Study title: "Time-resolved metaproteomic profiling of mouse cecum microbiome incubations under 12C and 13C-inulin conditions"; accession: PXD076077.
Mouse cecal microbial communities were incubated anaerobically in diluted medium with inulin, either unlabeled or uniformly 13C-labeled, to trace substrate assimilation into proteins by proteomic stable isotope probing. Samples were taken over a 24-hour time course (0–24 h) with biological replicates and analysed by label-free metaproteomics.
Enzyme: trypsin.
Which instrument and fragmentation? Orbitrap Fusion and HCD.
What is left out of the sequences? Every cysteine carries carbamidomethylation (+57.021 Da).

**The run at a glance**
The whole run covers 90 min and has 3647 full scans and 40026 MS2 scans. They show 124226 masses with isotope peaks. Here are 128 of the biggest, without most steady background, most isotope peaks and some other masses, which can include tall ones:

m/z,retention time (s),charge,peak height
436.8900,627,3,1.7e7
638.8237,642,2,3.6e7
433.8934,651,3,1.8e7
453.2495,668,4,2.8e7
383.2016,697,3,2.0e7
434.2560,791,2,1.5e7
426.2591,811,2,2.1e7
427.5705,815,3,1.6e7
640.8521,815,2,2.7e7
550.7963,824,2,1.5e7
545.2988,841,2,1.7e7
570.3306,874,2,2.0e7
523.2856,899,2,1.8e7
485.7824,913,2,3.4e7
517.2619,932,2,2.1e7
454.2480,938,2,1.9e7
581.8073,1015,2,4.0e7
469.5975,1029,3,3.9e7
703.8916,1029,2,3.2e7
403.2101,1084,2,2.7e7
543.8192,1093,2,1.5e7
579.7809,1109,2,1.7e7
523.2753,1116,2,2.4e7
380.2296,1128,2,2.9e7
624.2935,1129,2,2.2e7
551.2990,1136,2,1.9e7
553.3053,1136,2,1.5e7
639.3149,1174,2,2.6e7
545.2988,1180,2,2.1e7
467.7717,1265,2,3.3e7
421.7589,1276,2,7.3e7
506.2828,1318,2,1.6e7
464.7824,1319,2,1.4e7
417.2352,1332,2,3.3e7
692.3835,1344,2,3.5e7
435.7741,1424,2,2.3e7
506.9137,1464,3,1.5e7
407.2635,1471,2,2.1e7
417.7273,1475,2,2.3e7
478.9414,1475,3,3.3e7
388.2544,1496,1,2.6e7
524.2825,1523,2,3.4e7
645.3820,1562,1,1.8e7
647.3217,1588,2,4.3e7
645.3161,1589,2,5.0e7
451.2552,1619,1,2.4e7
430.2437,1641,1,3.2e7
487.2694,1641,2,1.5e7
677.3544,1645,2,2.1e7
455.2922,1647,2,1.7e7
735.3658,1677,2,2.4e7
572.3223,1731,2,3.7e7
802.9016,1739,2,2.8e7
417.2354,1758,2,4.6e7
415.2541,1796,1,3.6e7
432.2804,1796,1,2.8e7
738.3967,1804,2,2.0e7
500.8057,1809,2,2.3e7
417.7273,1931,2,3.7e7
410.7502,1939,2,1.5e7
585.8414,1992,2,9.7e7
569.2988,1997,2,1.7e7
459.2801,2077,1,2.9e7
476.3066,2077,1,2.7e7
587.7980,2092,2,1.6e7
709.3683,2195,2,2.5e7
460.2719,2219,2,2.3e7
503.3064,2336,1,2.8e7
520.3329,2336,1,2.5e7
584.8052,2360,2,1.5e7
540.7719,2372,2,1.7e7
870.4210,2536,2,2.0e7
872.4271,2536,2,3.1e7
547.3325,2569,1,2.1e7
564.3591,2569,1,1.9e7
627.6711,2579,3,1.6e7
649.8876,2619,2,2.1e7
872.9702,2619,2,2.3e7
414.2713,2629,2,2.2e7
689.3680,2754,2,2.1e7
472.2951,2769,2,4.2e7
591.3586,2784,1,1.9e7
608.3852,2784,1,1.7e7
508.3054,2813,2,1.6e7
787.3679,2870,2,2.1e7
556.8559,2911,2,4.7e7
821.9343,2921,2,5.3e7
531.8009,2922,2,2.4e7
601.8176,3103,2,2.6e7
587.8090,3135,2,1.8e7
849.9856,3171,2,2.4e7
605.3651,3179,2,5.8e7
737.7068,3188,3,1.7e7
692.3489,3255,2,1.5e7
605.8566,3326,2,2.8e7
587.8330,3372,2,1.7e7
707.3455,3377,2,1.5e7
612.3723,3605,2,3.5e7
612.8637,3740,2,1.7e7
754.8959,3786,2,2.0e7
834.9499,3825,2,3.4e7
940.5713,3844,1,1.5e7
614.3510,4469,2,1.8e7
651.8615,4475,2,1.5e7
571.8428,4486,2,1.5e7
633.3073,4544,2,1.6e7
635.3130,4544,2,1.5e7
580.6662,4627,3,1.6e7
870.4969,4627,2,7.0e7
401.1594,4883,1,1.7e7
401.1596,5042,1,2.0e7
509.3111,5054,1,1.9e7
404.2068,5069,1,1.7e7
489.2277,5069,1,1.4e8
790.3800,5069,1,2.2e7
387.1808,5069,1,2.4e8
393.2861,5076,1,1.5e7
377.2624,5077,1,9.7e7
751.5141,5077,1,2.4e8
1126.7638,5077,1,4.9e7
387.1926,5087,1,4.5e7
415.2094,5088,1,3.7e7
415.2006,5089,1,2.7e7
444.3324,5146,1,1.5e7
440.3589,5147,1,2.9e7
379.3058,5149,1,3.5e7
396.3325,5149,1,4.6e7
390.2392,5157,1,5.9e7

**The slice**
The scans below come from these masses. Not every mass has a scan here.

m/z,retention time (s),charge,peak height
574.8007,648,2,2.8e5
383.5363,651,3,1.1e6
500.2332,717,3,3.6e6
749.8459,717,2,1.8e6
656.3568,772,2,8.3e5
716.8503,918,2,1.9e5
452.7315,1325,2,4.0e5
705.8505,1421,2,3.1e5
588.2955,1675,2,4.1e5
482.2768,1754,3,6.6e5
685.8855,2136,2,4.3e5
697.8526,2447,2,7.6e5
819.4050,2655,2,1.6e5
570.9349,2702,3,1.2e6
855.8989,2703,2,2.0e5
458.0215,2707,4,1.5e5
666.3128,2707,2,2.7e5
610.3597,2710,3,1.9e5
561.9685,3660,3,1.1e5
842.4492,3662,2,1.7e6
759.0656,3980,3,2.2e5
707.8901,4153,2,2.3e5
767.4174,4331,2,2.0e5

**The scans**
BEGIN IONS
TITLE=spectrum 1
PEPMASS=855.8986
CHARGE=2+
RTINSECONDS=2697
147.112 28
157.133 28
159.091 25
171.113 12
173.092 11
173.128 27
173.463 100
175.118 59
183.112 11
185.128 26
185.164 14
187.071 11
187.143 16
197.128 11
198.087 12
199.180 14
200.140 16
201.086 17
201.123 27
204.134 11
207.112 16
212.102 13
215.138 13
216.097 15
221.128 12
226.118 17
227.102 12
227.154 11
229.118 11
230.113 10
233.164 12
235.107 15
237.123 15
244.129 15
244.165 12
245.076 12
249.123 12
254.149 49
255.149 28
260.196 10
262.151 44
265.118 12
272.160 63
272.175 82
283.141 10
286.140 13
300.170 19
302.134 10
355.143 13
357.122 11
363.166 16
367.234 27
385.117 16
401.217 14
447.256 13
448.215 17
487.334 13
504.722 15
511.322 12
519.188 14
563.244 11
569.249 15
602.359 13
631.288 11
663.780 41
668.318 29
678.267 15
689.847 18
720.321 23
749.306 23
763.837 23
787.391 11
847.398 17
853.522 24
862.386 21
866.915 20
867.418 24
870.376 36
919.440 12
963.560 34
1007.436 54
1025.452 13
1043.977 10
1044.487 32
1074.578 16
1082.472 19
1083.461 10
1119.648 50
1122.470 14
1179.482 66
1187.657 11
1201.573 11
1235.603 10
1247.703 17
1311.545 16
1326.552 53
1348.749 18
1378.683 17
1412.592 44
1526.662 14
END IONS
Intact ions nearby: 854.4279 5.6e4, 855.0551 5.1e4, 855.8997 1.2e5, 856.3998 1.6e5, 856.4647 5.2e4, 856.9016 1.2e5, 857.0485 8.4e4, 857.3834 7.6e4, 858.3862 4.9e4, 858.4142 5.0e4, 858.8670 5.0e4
Suggested sequence: ALSIFGDHSDVYACR
Est. probability: 99%
Next best: none found
Peak assignments:
157.133,a2
175.118,y1
185.128,b2
244.165,a3
254.149,b3-H2O
272.160,b3
302.134,int(SDV)
367.234,b4-H2O
569.249,y4
663.780,y11²⁺
668.318,y5
720.321,y12²⁺
763.837,y13²⁺
870.376,y7
1007.436,y8
1122.470,y9
1179.482,y10
1326.552,y11
1526.662,y13

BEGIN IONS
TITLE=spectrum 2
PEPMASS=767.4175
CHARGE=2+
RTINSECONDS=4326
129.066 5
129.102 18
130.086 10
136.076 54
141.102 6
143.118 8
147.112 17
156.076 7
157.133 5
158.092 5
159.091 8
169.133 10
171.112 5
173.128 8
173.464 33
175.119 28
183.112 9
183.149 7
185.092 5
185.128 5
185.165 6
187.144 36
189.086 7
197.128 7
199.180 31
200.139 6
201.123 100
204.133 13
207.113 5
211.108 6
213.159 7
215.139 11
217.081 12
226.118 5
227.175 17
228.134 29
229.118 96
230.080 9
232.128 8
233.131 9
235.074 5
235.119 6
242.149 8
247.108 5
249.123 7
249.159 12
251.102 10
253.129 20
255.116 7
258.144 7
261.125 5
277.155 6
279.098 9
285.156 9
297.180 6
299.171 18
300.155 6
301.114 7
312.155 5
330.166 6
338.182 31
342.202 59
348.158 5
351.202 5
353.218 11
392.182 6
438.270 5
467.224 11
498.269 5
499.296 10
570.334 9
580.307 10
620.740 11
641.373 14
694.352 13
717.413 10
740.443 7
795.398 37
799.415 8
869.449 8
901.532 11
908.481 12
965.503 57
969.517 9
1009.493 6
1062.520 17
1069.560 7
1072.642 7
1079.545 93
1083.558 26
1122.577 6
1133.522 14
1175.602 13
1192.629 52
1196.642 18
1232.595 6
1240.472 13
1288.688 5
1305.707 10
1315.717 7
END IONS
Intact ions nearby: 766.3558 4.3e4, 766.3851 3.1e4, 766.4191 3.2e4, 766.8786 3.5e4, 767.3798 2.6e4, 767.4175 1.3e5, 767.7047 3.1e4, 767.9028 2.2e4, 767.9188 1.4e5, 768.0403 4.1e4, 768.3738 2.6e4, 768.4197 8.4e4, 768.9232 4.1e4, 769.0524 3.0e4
Suggested sequence: DIILNGLTNLEYR
Est. probability: 99%
Next best: none found
Peak assignments:
136.076,imm. Y
143.118,int(GL-CO)
158.092,y1-NH3
171.112,int(GL)
175.119,y1
187.144,int(LT-CO)
197.128,int(LT-H2O)
199.180,int(II-CO)
200.139,int(LN-CO)
201.123,a2
211.108,b2-H2O
215.139,int(LT)
227.175,int(II)
228.134,int(LN)
229.118,b2
285.156,int(LNG)
338.182,y2
342.202,b3
467.224,y3
580.307,y4
694.352,y5
795.398,y6
908.481,y7
965.503,y8
1062.520,y9-NH3
1079.545,y9
1175.602,y10-NH3
1192.629,y10
1196.642,b11
1288.688,y11-NH3
1305.707,y11

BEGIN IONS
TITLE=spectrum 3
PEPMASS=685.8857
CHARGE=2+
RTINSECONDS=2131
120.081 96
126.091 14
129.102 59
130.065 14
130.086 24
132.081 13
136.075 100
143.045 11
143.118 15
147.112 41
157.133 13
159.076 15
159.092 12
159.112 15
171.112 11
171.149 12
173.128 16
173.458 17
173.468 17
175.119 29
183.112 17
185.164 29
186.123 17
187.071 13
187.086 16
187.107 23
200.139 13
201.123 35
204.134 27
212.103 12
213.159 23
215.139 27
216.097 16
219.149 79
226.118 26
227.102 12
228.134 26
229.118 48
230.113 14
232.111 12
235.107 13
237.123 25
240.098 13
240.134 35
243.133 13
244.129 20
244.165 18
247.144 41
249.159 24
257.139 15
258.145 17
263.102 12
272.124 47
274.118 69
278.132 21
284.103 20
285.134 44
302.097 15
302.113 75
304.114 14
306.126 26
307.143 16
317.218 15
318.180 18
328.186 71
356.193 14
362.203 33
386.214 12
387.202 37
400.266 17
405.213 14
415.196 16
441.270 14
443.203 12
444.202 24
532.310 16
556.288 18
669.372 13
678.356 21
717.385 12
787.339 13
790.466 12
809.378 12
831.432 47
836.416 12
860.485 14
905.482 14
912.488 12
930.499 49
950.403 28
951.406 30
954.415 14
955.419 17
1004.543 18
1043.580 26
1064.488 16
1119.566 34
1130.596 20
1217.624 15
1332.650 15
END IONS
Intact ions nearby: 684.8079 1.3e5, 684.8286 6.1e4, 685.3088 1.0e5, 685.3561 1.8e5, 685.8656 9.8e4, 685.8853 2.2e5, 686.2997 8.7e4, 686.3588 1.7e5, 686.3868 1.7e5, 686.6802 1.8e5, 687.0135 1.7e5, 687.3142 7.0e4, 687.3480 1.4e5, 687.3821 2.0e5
Suggested sequence: IDVLVNNAGISQK
Est. probability: 99%
Next best: none found
Peak assignments:
129.102,y1-H2O
130.086,y1-NH3
147.112,y1
201.123,a2
229.118,b2
258.145,y2-NH3
328.186,b3
362.203,y3
441.270,b4
532.310,y5
717.385,y7
831.432,y8
912.488,y9-H2O
930.499,y9
1043.580,y10

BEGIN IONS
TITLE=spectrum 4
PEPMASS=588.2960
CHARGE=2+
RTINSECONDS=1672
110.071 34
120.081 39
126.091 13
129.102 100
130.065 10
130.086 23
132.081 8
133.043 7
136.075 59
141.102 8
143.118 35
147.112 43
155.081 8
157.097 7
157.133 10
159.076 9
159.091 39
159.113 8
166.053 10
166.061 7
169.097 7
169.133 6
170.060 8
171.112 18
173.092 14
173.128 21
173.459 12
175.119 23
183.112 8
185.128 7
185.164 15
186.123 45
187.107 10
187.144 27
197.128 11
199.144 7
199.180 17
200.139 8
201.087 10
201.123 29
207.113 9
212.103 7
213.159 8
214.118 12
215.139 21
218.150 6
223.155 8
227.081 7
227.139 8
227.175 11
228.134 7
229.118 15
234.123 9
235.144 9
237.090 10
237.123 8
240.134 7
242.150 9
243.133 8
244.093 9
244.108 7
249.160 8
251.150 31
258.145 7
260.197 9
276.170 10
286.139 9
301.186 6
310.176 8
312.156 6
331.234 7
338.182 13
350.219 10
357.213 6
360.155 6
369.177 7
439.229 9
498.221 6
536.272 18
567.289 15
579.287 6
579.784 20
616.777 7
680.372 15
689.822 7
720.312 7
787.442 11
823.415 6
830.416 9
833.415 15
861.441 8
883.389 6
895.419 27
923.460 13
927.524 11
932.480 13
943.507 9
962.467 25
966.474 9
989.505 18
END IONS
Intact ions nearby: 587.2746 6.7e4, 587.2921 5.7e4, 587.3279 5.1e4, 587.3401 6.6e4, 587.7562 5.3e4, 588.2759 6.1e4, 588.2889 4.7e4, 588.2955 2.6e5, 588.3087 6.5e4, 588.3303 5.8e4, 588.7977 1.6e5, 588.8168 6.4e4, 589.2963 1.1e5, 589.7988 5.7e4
Suggested sequence: WGSETFHALK
Est. probability: 99%
Next best: none found
Peak assignments:
110.071,imm. H
120.081,imm. F
129.102,y1-H2O
130.086,y1-NH3
147.112,y1
159.091,imm. W
244.108,b2
260.197,y2
331.234,y3
579.287,prec-H2O²⁺
579.784,prec-NH3²⁺
932.480,y8
989.505,y9

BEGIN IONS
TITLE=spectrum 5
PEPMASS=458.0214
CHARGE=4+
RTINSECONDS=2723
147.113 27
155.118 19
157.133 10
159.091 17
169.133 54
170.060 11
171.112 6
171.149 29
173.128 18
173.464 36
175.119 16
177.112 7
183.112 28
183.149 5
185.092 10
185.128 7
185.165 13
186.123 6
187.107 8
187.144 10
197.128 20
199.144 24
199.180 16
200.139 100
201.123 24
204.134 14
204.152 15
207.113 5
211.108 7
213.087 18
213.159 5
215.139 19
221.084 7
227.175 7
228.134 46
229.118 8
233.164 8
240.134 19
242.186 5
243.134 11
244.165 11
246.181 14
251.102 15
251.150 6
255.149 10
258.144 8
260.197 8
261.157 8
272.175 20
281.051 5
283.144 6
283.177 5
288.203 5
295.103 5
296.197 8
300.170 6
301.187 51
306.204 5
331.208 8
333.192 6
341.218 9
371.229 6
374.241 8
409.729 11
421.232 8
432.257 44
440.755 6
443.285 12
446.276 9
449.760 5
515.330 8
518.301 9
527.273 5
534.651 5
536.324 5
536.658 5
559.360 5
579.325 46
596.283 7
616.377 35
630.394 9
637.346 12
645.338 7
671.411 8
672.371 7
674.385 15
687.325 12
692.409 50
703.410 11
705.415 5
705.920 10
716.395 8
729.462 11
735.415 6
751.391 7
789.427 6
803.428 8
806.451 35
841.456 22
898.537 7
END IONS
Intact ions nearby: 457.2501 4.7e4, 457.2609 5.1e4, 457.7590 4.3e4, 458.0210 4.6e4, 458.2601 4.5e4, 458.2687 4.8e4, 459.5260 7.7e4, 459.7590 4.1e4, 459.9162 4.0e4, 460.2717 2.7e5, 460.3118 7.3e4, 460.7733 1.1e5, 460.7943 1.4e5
Suggested sequence: NIPVGTVIHNIELKPGK
Est. probability: 99%
Next best: none found
Peak assignments:
147.113,y1
186.123,y2-H2O
187.107,y2-NH3
200.139,a2
204.134,y2
211.108,b2-NH3
228.134,b2
240.134,int(VGT-H2O)
258.144,int(VGT)
283.177,y3-H2O
301.187,y3
371.229,int(ELK)
518.301,y9²⁺
534.651,y15³⁺
671.411,y6
703.410,y13²⁺
898.537,y8

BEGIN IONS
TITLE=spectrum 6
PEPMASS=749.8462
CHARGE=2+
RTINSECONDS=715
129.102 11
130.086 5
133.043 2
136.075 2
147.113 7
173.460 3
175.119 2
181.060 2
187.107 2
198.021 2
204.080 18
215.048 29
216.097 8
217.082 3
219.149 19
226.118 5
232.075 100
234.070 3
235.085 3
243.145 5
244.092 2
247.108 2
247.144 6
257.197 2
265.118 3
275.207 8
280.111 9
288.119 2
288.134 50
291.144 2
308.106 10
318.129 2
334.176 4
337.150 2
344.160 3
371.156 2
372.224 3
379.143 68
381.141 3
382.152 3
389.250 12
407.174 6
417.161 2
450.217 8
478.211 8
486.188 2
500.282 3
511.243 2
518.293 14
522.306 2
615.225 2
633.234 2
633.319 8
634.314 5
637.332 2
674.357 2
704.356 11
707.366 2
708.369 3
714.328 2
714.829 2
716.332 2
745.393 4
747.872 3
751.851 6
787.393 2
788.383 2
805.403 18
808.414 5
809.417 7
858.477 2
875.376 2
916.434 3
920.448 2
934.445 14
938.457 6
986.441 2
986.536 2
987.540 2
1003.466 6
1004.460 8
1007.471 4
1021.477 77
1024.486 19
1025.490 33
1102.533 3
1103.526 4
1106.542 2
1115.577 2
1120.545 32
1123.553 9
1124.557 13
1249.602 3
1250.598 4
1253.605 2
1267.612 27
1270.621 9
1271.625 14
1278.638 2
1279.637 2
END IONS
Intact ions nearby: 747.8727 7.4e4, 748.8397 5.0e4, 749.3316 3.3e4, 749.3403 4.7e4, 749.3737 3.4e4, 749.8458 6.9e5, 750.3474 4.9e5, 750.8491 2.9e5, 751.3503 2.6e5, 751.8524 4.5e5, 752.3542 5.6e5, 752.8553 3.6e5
Suggested sequence: ACFVSETADENKK
Est. probability: 99%
Next best: none found
Peak assignments:
129.102,y1-H2O
130.086,y1-NH3
133.043,imm. C(cam)
147.113,y1
187.107,int(VS)
204.080,a2
216.097,int(EN-CO)
217.082,int(SE)
219.149,int(FV-CO)
232.075,b2
243.145,int(NK)
244.092,int(EN)
247.144,int(FV)
257.197,y2-H2O
275.207,y2
280.111,int(CF-CO)
288.119,int(TAD)
308.106,int(CF)
318.129,int(SET)
334.176,int(FVS)
372.224,y3-NH3
379.143,b3
389.250,y3
407.174,int(CFV)
417.161,int(ETAD)
450.217,a4
478.211,b4
500.282,y4-H2O
511.243,y9²⁺
518.293,y4
633.319,y5
634.314,y11²⁺
704.356,y6
714.328,y12²⁺
714.829,y12²⁺ iso1
787.393,y7-H2O
788.383,y7-NH3
805.403,y7
916.434,y8-H2O
934.445,y8
1003.466,y9-H2O
1004.460,y9-NH3
1021.477,y9
1102.533,y10-H2O
1103.526,y10-NH3
1120.545,y10
1249.602,y11-H2O
1250.598,y11-NH3
1267.612,y11

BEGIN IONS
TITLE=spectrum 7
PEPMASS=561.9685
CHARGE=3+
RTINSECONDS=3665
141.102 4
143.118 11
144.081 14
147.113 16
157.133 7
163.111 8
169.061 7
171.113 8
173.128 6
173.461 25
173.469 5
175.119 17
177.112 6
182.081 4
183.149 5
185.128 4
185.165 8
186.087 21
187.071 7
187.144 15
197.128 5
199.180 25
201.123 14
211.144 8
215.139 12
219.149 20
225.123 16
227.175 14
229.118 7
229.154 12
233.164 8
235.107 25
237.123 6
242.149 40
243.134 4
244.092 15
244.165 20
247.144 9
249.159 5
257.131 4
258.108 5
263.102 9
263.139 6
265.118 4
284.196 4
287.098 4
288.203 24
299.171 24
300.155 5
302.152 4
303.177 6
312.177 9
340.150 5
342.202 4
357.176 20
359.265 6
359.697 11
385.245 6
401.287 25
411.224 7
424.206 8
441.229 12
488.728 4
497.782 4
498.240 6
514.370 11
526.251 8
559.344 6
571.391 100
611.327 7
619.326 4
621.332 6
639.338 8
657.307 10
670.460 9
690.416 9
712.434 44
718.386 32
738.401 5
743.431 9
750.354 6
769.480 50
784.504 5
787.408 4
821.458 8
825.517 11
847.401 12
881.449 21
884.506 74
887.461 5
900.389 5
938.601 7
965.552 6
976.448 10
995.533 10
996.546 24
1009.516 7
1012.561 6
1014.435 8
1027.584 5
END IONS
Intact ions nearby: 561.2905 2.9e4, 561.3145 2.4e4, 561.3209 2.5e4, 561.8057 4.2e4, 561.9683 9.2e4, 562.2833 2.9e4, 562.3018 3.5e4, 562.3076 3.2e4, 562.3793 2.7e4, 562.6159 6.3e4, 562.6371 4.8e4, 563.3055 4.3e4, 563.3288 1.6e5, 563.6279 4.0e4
Suggested sequence: ILDDAEAGDNVGILLR
Est. probability: 99%
Next best: none found
Peak assignments:
175.119,y1
199.180,a2
227.175,b2
244.092,int(AGD)
258.108,int(EAG)
284.196,int(GIL)
287.098,int(GDN)
288.203,y2
342.202,b3
401.287,y3
514.370,y4
571.391,y5
657.307,b6
670.460,y6
784.504,y7
900.389,b9
1014.435,b10
1027.584,y10

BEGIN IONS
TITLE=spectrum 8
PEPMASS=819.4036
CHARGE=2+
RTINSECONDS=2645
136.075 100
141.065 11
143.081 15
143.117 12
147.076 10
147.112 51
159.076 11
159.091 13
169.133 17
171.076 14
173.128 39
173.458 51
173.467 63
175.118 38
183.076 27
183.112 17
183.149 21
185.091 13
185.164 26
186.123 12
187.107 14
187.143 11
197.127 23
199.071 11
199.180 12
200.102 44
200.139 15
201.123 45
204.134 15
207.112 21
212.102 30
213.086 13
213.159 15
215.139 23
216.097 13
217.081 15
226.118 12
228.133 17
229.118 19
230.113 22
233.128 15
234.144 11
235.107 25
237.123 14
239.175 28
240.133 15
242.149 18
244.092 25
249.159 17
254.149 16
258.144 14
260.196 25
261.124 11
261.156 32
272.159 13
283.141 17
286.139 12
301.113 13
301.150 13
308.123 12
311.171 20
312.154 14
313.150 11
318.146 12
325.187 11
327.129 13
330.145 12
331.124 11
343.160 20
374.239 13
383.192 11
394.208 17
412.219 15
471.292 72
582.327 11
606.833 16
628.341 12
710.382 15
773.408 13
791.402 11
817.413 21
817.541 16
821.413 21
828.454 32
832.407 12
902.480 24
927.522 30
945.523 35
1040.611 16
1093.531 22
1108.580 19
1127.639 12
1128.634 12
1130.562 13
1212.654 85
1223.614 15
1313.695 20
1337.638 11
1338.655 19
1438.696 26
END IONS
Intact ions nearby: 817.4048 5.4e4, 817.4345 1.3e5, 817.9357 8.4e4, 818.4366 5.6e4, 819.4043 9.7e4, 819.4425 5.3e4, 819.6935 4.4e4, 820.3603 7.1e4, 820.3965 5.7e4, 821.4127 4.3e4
Suggested sequence: AQTNDYSDQIEILK
Est. probability: 95%
Next best: none found
Peak assignments:
136.075,imm. Y
147.112,y1
183.076,b2-NH3
200.102,b2
260.196,y2
283.141,b3-H2O
301.150,b3
927.522,y8-H2O
945.523,y8
1108.580,y9
1223.614,y10
1337.638,y11
1438.696,y12

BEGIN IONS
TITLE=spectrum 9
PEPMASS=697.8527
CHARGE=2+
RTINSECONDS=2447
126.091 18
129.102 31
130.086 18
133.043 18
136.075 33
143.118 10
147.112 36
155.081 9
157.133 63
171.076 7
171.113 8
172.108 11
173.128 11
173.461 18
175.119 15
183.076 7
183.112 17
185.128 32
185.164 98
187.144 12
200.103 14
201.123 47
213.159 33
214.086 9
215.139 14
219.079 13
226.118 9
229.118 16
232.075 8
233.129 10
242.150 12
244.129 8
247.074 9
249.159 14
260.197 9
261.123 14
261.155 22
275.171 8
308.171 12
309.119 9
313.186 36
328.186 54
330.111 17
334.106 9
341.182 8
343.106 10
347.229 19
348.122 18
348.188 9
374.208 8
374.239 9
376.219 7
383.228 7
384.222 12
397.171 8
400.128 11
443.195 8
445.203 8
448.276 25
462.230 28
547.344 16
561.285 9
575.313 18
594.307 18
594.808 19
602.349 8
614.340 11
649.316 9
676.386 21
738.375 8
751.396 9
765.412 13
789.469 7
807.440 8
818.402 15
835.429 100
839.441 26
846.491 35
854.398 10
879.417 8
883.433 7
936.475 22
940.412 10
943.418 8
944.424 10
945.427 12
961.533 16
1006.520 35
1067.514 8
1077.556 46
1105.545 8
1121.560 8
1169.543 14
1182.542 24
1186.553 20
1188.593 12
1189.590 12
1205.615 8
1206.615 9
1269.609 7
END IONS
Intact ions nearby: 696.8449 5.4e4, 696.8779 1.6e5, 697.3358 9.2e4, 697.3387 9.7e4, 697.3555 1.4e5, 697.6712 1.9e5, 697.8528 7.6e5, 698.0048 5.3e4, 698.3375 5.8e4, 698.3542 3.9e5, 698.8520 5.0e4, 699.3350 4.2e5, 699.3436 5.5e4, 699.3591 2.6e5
Suggested sequence: LVDMTPYINNSK
Est. probability: 95%
Next best: none found
Peak assignments:
129.102,y1-H2O
130.086,y1-NH3
136.075,imm. Y
147.112,y1
185.164,a2
213.159,b2
328.186,b3
330.111,int(DMT-H2O)
348.122,int(DMT)
348.188,y3
374.208,int(PYI)
445.203,y4-NH3
462.230,y4
575.313,y5
738.375,y6
818.402,y7-NH3
835.429,y7
936.475,y8
1067.514,y9
1182.542,y10

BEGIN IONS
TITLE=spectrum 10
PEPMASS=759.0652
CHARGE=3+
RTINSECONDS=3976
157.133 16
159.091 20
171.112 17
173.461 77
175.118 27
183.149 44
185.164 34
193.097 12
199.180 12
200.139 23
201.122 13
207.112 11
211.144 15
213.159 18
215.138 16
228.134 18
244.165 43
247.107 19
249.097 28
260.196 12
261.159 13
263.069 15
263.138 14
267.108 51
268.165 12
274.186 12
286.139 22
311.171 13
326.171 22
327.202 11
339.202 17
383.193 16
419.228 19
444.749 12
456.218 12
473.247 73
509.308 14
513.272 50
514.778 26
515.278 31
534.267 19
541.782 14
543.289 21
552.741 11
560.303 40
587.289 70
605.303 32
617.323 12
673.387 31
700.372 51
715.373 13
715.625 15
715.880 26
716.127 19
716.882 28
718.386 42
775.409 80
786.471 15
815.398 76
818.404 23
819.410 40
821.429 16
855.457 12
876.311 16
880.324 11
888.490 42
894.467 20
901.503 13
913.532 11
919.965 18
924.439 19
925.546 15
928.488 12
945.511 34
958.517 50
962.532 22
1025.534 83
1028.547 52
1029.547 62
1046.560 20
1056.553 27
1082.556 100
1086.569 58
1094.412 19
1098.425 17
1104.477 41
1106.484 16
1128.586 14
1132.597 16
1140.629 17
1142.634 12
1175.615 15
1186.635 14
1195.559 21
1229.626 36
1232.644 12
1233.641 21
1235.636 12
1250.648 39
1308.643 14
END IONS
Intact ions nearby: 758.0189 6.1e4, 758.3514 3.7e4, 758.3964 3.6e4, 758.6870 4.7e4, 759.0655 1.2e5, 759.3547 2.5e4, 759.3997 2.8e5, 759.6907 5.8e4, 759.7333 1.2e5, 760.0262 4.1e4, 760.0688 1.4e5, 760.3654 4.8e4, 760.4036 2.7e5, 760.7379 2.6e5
Suggested sequence: EHPVAALGIGTFGPIDINPNSR
Est. probability: 99%
Next best: none found
Peak assignments:
171.112,int(VA)
175.118,y1
183.149,int(PI-CO)
200.139,int(IN-CO)
211.144,int(PI)
228.134,int(IN)
249.097,b2-H2O
267.108,b2
268.165,int(PVA)
326.171,int(PID)
339.202,int(PVAA)
383.193,int(GPID)
419.228,int(IGTF)
444.749,b9²⁺
456.218,y4-NH3
473.247,y4
509.308,int(PVAALG)
513.272,y9²⁺
514.778,b11-H2O²⁺
515.278,b11-H2O²⁺ iso1
534.267,b5
541.782,y10²⁺
587.289,y5
605.303,b6
700.372,y6
718.386,b7
775.409,b8
815.398,y7
888.490,b9
928.488,y8
945.511,b10
1025.534,y9
1028.547,b11-H2O
1029.547,b11-H2O iso1
1046.560,b11
1082.556,y10
1175.615,b12-H2O
1229.626,y11
1232.644,b13-H2O
1250.648,b13

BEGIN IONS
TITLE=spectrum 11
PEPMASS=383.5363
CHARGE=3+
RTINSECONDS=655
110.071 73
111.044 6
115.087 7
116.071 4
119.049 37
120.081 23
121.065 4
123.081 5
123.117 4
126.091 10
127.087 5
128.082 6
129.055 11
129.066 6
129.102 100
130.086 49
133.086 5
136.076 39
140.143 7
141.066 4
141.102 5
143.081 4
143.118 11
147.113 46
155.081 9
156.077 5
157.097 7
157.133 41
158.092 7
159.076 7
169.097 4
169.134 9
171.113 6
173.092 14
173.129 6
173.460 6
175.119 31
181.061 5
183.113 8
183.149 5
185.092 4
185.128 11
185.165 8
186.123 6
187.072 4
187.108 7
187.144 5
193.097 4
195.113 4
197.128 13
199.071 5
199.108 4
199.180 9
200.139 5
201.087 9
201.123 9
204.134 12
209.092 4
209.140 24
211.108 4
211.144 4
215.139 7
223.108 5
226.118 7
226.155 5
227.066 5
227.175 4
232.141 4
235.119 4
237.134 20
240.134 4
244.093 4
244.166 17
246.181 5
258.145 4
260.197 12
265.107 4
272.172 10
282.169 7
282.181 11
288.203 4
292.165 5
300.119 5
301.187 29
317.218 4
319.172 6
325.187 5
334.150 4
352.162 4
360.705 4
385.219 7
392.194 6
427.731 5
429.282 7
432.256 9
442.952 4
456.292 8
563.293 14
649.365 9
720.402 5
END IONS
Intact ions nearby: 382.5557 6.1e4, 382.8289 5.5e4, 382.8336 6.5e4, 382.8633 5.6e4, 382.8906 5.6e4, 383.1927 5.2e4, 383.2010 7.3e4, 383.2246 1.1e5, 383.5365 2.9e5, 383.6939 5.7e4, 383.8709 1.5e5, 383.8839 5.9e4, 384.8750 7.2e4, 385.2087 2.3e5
Suggested sequence: AIEDAGYKPGK
Est. probability: 99%
Next best: none found
Peak assignments:
129.102,y1-H2O
130.086,y1-NH3
136.076,imm. Y
147.113,y1
157.133,a2
185.128,b2
186.123,y2-H2O
187.108,y2-NH3
204.134,y2
244.093,int(DAG)
301.187,y3
325.187,y6²⁺
360.705,y7²⁺
429.282,y4
649.365,y6
720.402,y7

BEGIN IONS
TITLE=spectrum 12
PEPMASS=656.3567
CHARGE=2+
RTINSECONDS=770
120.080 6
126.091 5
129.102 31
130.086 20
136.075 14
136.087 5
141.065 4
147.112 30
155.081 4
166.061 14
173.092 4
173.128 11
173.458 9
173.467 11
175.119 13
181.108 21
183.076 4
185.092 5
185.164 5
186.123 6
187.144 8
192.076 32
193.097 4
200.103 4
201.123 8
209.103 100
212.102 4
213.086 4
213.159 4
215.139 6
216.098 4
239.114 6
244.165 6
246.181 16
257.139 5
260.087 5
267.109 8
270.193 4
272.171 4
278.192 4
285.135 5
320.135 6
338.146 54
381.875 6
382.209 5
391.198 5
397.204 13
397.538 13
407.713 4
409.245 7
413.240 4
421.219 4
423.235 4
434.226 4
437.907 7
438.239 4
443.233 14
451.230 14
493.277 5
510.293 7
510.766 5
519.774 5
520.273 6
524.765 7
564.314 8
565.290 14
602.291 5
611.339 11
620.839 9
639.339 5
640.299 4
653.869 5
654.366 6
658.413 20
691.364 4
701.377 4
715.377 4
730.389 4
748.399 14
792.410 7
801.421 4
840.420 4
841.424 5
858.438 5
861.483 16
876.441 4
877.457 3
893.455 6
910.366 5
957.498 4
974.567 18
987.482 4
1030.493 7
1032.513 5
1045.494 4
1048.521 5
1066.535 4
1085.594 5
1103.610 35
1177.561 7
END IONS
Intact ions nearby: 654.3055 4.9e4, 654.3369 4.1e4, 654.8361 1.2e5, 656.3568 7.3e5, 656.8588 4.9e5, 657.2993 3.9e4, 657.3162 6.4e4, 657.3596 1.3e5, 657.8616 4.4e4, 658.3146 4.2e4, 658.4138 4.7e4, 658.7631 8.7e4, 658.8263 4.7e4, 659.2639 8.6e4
Suggested sequence: none found

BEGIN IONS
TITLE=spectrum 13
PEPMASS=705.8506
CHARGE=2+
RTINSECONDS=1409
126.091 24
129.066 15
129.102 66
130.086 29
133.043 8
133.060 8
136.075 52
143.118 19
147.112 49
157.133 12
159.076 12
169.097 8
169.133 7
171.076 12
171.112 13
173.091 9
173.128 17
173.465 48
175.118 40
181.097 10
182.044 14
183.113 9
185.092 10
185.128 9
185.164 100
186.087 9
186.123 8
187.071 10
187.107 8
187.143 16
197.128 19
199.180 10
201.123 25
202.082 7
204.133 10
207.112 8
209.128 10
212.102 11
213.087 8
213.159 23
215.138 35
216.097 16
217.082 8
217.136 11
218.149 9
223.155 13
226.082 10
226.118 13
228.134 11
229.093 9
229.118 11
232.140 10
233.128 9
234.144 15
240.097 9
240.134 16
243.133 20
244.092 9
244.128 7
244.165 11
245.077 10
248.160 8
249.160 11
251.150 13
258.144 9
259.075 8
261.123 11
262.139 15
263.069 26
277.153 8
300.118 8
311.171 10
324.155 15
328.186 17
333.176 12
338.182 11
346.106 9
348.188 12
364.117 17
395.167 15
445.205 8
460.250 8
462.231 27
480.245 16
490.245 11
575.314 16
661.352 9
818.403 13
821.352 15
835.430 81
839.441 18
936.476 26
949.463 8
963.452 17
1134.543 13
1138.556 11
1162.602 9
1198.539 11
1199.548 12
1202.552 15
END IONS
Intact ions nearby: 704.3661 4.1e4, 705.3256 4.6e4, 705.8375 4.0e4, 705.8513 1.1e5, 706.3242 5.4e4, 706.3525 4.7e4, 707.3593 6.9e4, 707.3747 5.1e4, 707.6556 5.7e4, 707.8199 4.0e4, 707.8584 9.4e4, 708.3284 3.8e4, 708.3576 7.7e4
Compared with scan 9, this peptide measures about 16.00 Da heavier. Recurring here: scan 9's b2, b3, y1, y3, y4, y5, y7 and y8. Moved by the same mass: scan 9's y10 to 1198.539.
Suggested sequence: LVDM[+15.9949]TPYINNSK
Est. probability: 99%
Next best: none found
Peak assignments:
129.102,y1-H2O
130.086,y1-NH3
136.075,imm. Y
147.112,y1
185.164,a2
213.159,b2
234.144,y2
328.186,b3
346.106,int(DM[+15.9949]T-H2O)
348.188,y3
364.117,int(DM[+15.9949]T)
445.205,y4-NH3
462.231,y4
575.314,y5
818.403,y7-NH3
835.430,y7
936.476,y8
949.463,b8
1134.543,y10-CH4SO
1198.539,y10
1199.548,y10 iso1

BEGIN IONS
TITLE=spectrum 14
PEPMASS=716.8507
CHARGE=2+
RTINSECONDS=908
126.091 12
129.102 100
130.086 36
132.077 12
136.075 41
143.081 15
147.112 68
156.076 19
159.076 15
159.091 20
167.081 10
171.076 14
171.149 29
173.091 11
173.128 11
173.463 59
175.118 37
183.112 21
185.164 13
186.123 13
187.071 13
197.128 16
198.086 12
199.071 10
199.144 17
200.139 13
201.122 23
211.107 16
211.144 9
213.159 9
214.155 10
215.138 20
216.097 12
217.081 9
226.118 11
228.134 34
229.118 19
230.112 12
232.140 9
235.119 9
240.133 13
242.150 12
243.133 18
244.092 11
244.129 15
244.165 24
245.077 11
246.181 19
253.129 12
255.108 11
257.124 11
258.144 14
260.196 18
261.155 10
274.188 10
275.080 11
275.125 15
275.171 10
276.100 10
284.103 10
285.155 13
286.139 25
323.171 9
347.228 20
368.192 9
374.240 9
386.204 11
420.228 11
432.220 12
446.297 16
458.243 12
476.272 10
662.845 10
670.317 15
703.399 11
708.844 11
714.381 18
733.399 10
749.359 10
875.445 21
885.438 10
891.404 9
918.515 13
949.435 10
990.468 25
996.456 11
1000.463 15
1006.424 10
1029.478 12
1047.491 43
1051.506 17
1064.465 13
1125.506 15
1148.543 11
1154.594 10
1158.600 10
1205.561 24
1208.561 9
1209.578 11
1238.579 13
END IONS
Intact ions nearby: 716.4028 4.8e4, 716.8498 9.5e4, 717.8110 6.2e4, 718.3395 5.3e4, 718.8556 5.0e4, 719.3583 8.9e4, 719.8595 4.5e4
Suggested sequence: INGTGN[+0.9840]GDQEVTVK
Est. probability: 99%
Next best: none found
Peak assignments:
129.102,y1-H2O
130.086,y1-NH3
147.112,y1
198.086,int(GTG-H2O)
200.139,a2
211.107,b2-NH3
216.097,int(GTG)
228.134,b2
246.181,y2
285.155,b3
347.228,y3
368.192,b4-H2O
386.204,b4
446.297,y4
703.399,y6
875.445,y8
990.468,y9
1029.478,y10-H2O
1047.491,y10
1148.543,y11
1205.561,y12

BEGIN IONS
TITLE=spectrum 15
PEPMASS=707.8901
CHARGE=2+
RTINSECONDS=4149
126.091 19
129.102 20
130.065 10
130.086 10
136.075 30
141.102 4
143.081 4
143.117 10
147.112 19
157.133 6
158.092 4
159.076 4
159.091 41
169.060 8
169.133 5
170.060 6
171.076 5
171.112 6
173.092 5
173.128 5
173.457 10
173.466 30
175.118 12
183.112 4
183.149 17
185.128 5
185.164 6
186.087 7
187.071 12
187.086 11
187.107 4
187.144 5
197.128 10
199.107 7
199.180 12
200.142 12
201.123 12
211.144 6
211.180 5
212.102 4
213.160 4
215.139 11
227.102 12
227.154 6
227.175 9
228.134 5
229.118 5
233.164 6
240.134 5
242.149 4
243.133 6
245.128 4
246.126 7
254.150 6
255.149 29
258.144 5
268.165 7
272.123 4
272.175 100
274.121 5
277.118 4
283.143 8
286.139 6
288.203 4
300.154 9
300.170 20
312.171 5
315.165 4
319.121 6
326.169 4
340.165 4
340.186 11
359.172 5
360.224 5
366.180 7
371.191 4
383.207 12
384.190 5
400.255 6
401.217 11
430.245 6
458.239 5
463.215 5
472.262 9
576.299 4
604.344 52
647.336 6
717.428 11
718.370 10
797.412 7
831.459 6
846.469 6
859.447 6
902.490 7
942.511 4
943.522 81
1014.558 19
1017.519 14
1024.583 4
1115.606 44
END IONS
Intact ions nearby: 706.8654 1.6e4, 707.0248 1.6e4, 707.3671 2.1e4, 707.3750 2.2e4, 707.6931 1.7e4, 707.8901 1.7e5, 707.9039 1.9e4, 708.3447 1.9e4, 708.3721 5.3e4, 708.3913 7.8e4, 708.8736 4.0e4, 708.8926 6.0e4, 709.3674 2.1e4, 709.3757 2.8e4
Suggested sequence: WITAPELPFGGVK
Est. probability: 99%
Next best: none found
Peak assignments:
129.102,y1-H2O
130.086,y1-NH3
147.112,y1
159.091,imm. W
173.092,int(TA)
183.149,int(LP-CO)
187.144,int(IT-CO)
197.128,int(IT-H2O)
199.107,int(PE-CO)
211.144,int(LP)
215.139,int(IT)
227.102,int(PE)
243.133,int(EL)
245.128,int(PF)
272.175,a2
300.170,b2
340.186,int(PEL)
359.172,int(PFGG)
360.224,y4
383.207,b3-H2O
401.217,b3
458.239,int(PFGGV)
604.344,y6
717.428,y7
846.469,y8
943.522,y9
1014.558,y10
1115.606,y11

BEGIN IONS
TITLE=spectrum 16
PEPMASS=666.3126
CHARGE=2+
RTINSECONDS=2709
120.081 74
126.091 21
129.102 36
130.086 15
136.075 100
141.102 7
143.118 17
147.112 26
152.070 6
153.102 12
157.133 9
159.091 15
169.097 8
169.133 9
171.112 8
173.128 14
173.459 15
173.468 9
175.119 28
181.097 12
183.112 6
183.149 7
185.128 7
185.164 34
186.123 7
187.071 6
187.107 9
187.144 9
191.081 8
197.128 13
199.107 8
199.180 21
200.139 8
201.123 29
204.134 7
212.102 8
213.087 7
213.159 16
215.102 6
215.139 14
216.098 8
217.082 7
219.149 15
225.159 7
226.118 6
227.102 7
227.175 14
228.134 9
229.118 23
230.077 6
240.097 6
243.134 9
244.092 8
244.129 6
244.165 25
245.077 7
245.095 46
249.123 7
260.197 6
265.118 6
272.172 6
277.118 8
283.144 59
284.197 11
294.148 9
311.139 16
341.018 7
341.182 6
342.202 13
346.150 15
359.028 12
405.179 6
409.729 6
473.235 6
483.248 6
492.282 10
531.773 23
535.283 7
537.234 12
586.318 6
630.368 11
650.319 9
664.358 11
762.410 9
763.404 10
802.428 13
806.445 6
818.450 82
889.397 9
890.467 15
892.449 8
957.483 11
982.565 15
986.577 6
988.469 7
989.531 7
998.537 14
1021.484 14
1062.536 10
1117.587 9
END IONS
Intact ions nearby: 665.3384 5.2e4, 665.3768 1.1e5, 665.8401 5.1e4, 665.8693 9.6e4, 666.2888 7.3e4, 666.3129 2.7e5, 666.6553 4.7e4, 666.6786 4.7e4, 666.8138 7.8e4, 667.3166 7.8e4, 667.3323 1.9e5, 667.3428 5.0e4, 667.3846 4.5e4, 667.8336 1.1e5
Suggested sequence: YFEELIDQM[+15.9949]K
Est. probability: 99%
Next best: none found
Peak assignments:
120.081,imm. F
129.102,y1-H2O
130.086,y1-NH3
136.075,imm. Y
147.112,y1
277.118,y2-NH3
283.144,a2
294.148,y2
311.139,b2
342.202,int(LID)
405.179,y3-NH3
473.235,y4-CH4SO
537.234,y4
586.318,y5-CH4SO
650.319,y5
763.404,y6
892.449,y7
957.483,y8-CH4SO
1021.484,y8

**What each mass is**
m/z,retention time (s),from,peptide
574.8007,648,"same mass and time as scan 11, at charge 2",AIEDAGYKPGK
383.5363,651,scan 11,AIEDAGYKPGK
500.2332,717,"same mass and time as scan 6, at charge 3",ACFVSETADENKK
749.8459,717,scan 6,ACFVSETADENKK
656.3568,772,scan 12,unlabelled
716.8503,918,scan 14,INGTGN[+0.9840]GDQEVTVK
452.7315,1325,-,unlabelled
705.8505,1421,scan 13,LVDM[+15.9949]TPYINNSK
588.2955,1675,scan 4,WGSETFHALK
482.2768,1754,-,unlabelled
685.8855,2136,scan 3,IDVLVNNAGISQK
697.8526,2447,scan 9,LVDMTPYINNSK
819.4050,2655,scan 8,AQTNDYSDQIEILK
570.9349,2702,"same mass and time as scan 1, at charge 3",ALSIFGDHSDVYACR
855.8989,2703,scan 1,ALSIFGDHSDVYACR
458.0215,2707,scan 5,NIPVGTVIHNIELKPGK
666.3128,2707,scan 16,YFEELIDQM[+15.9949]K
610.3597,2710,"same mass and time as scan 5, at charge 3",NIPVGTVIHNIELKPGK
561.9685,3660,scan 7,ILDDAEAGDNVGILLR
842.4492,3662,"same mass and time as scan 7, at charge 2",ILDDAEAGDNVGILLR
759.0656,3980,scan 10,EHPVAALGIGTFGPIDINPNSR
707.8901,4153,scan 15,WITAPELPFGGVK
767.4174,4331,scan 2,DIILNGLTNLEYR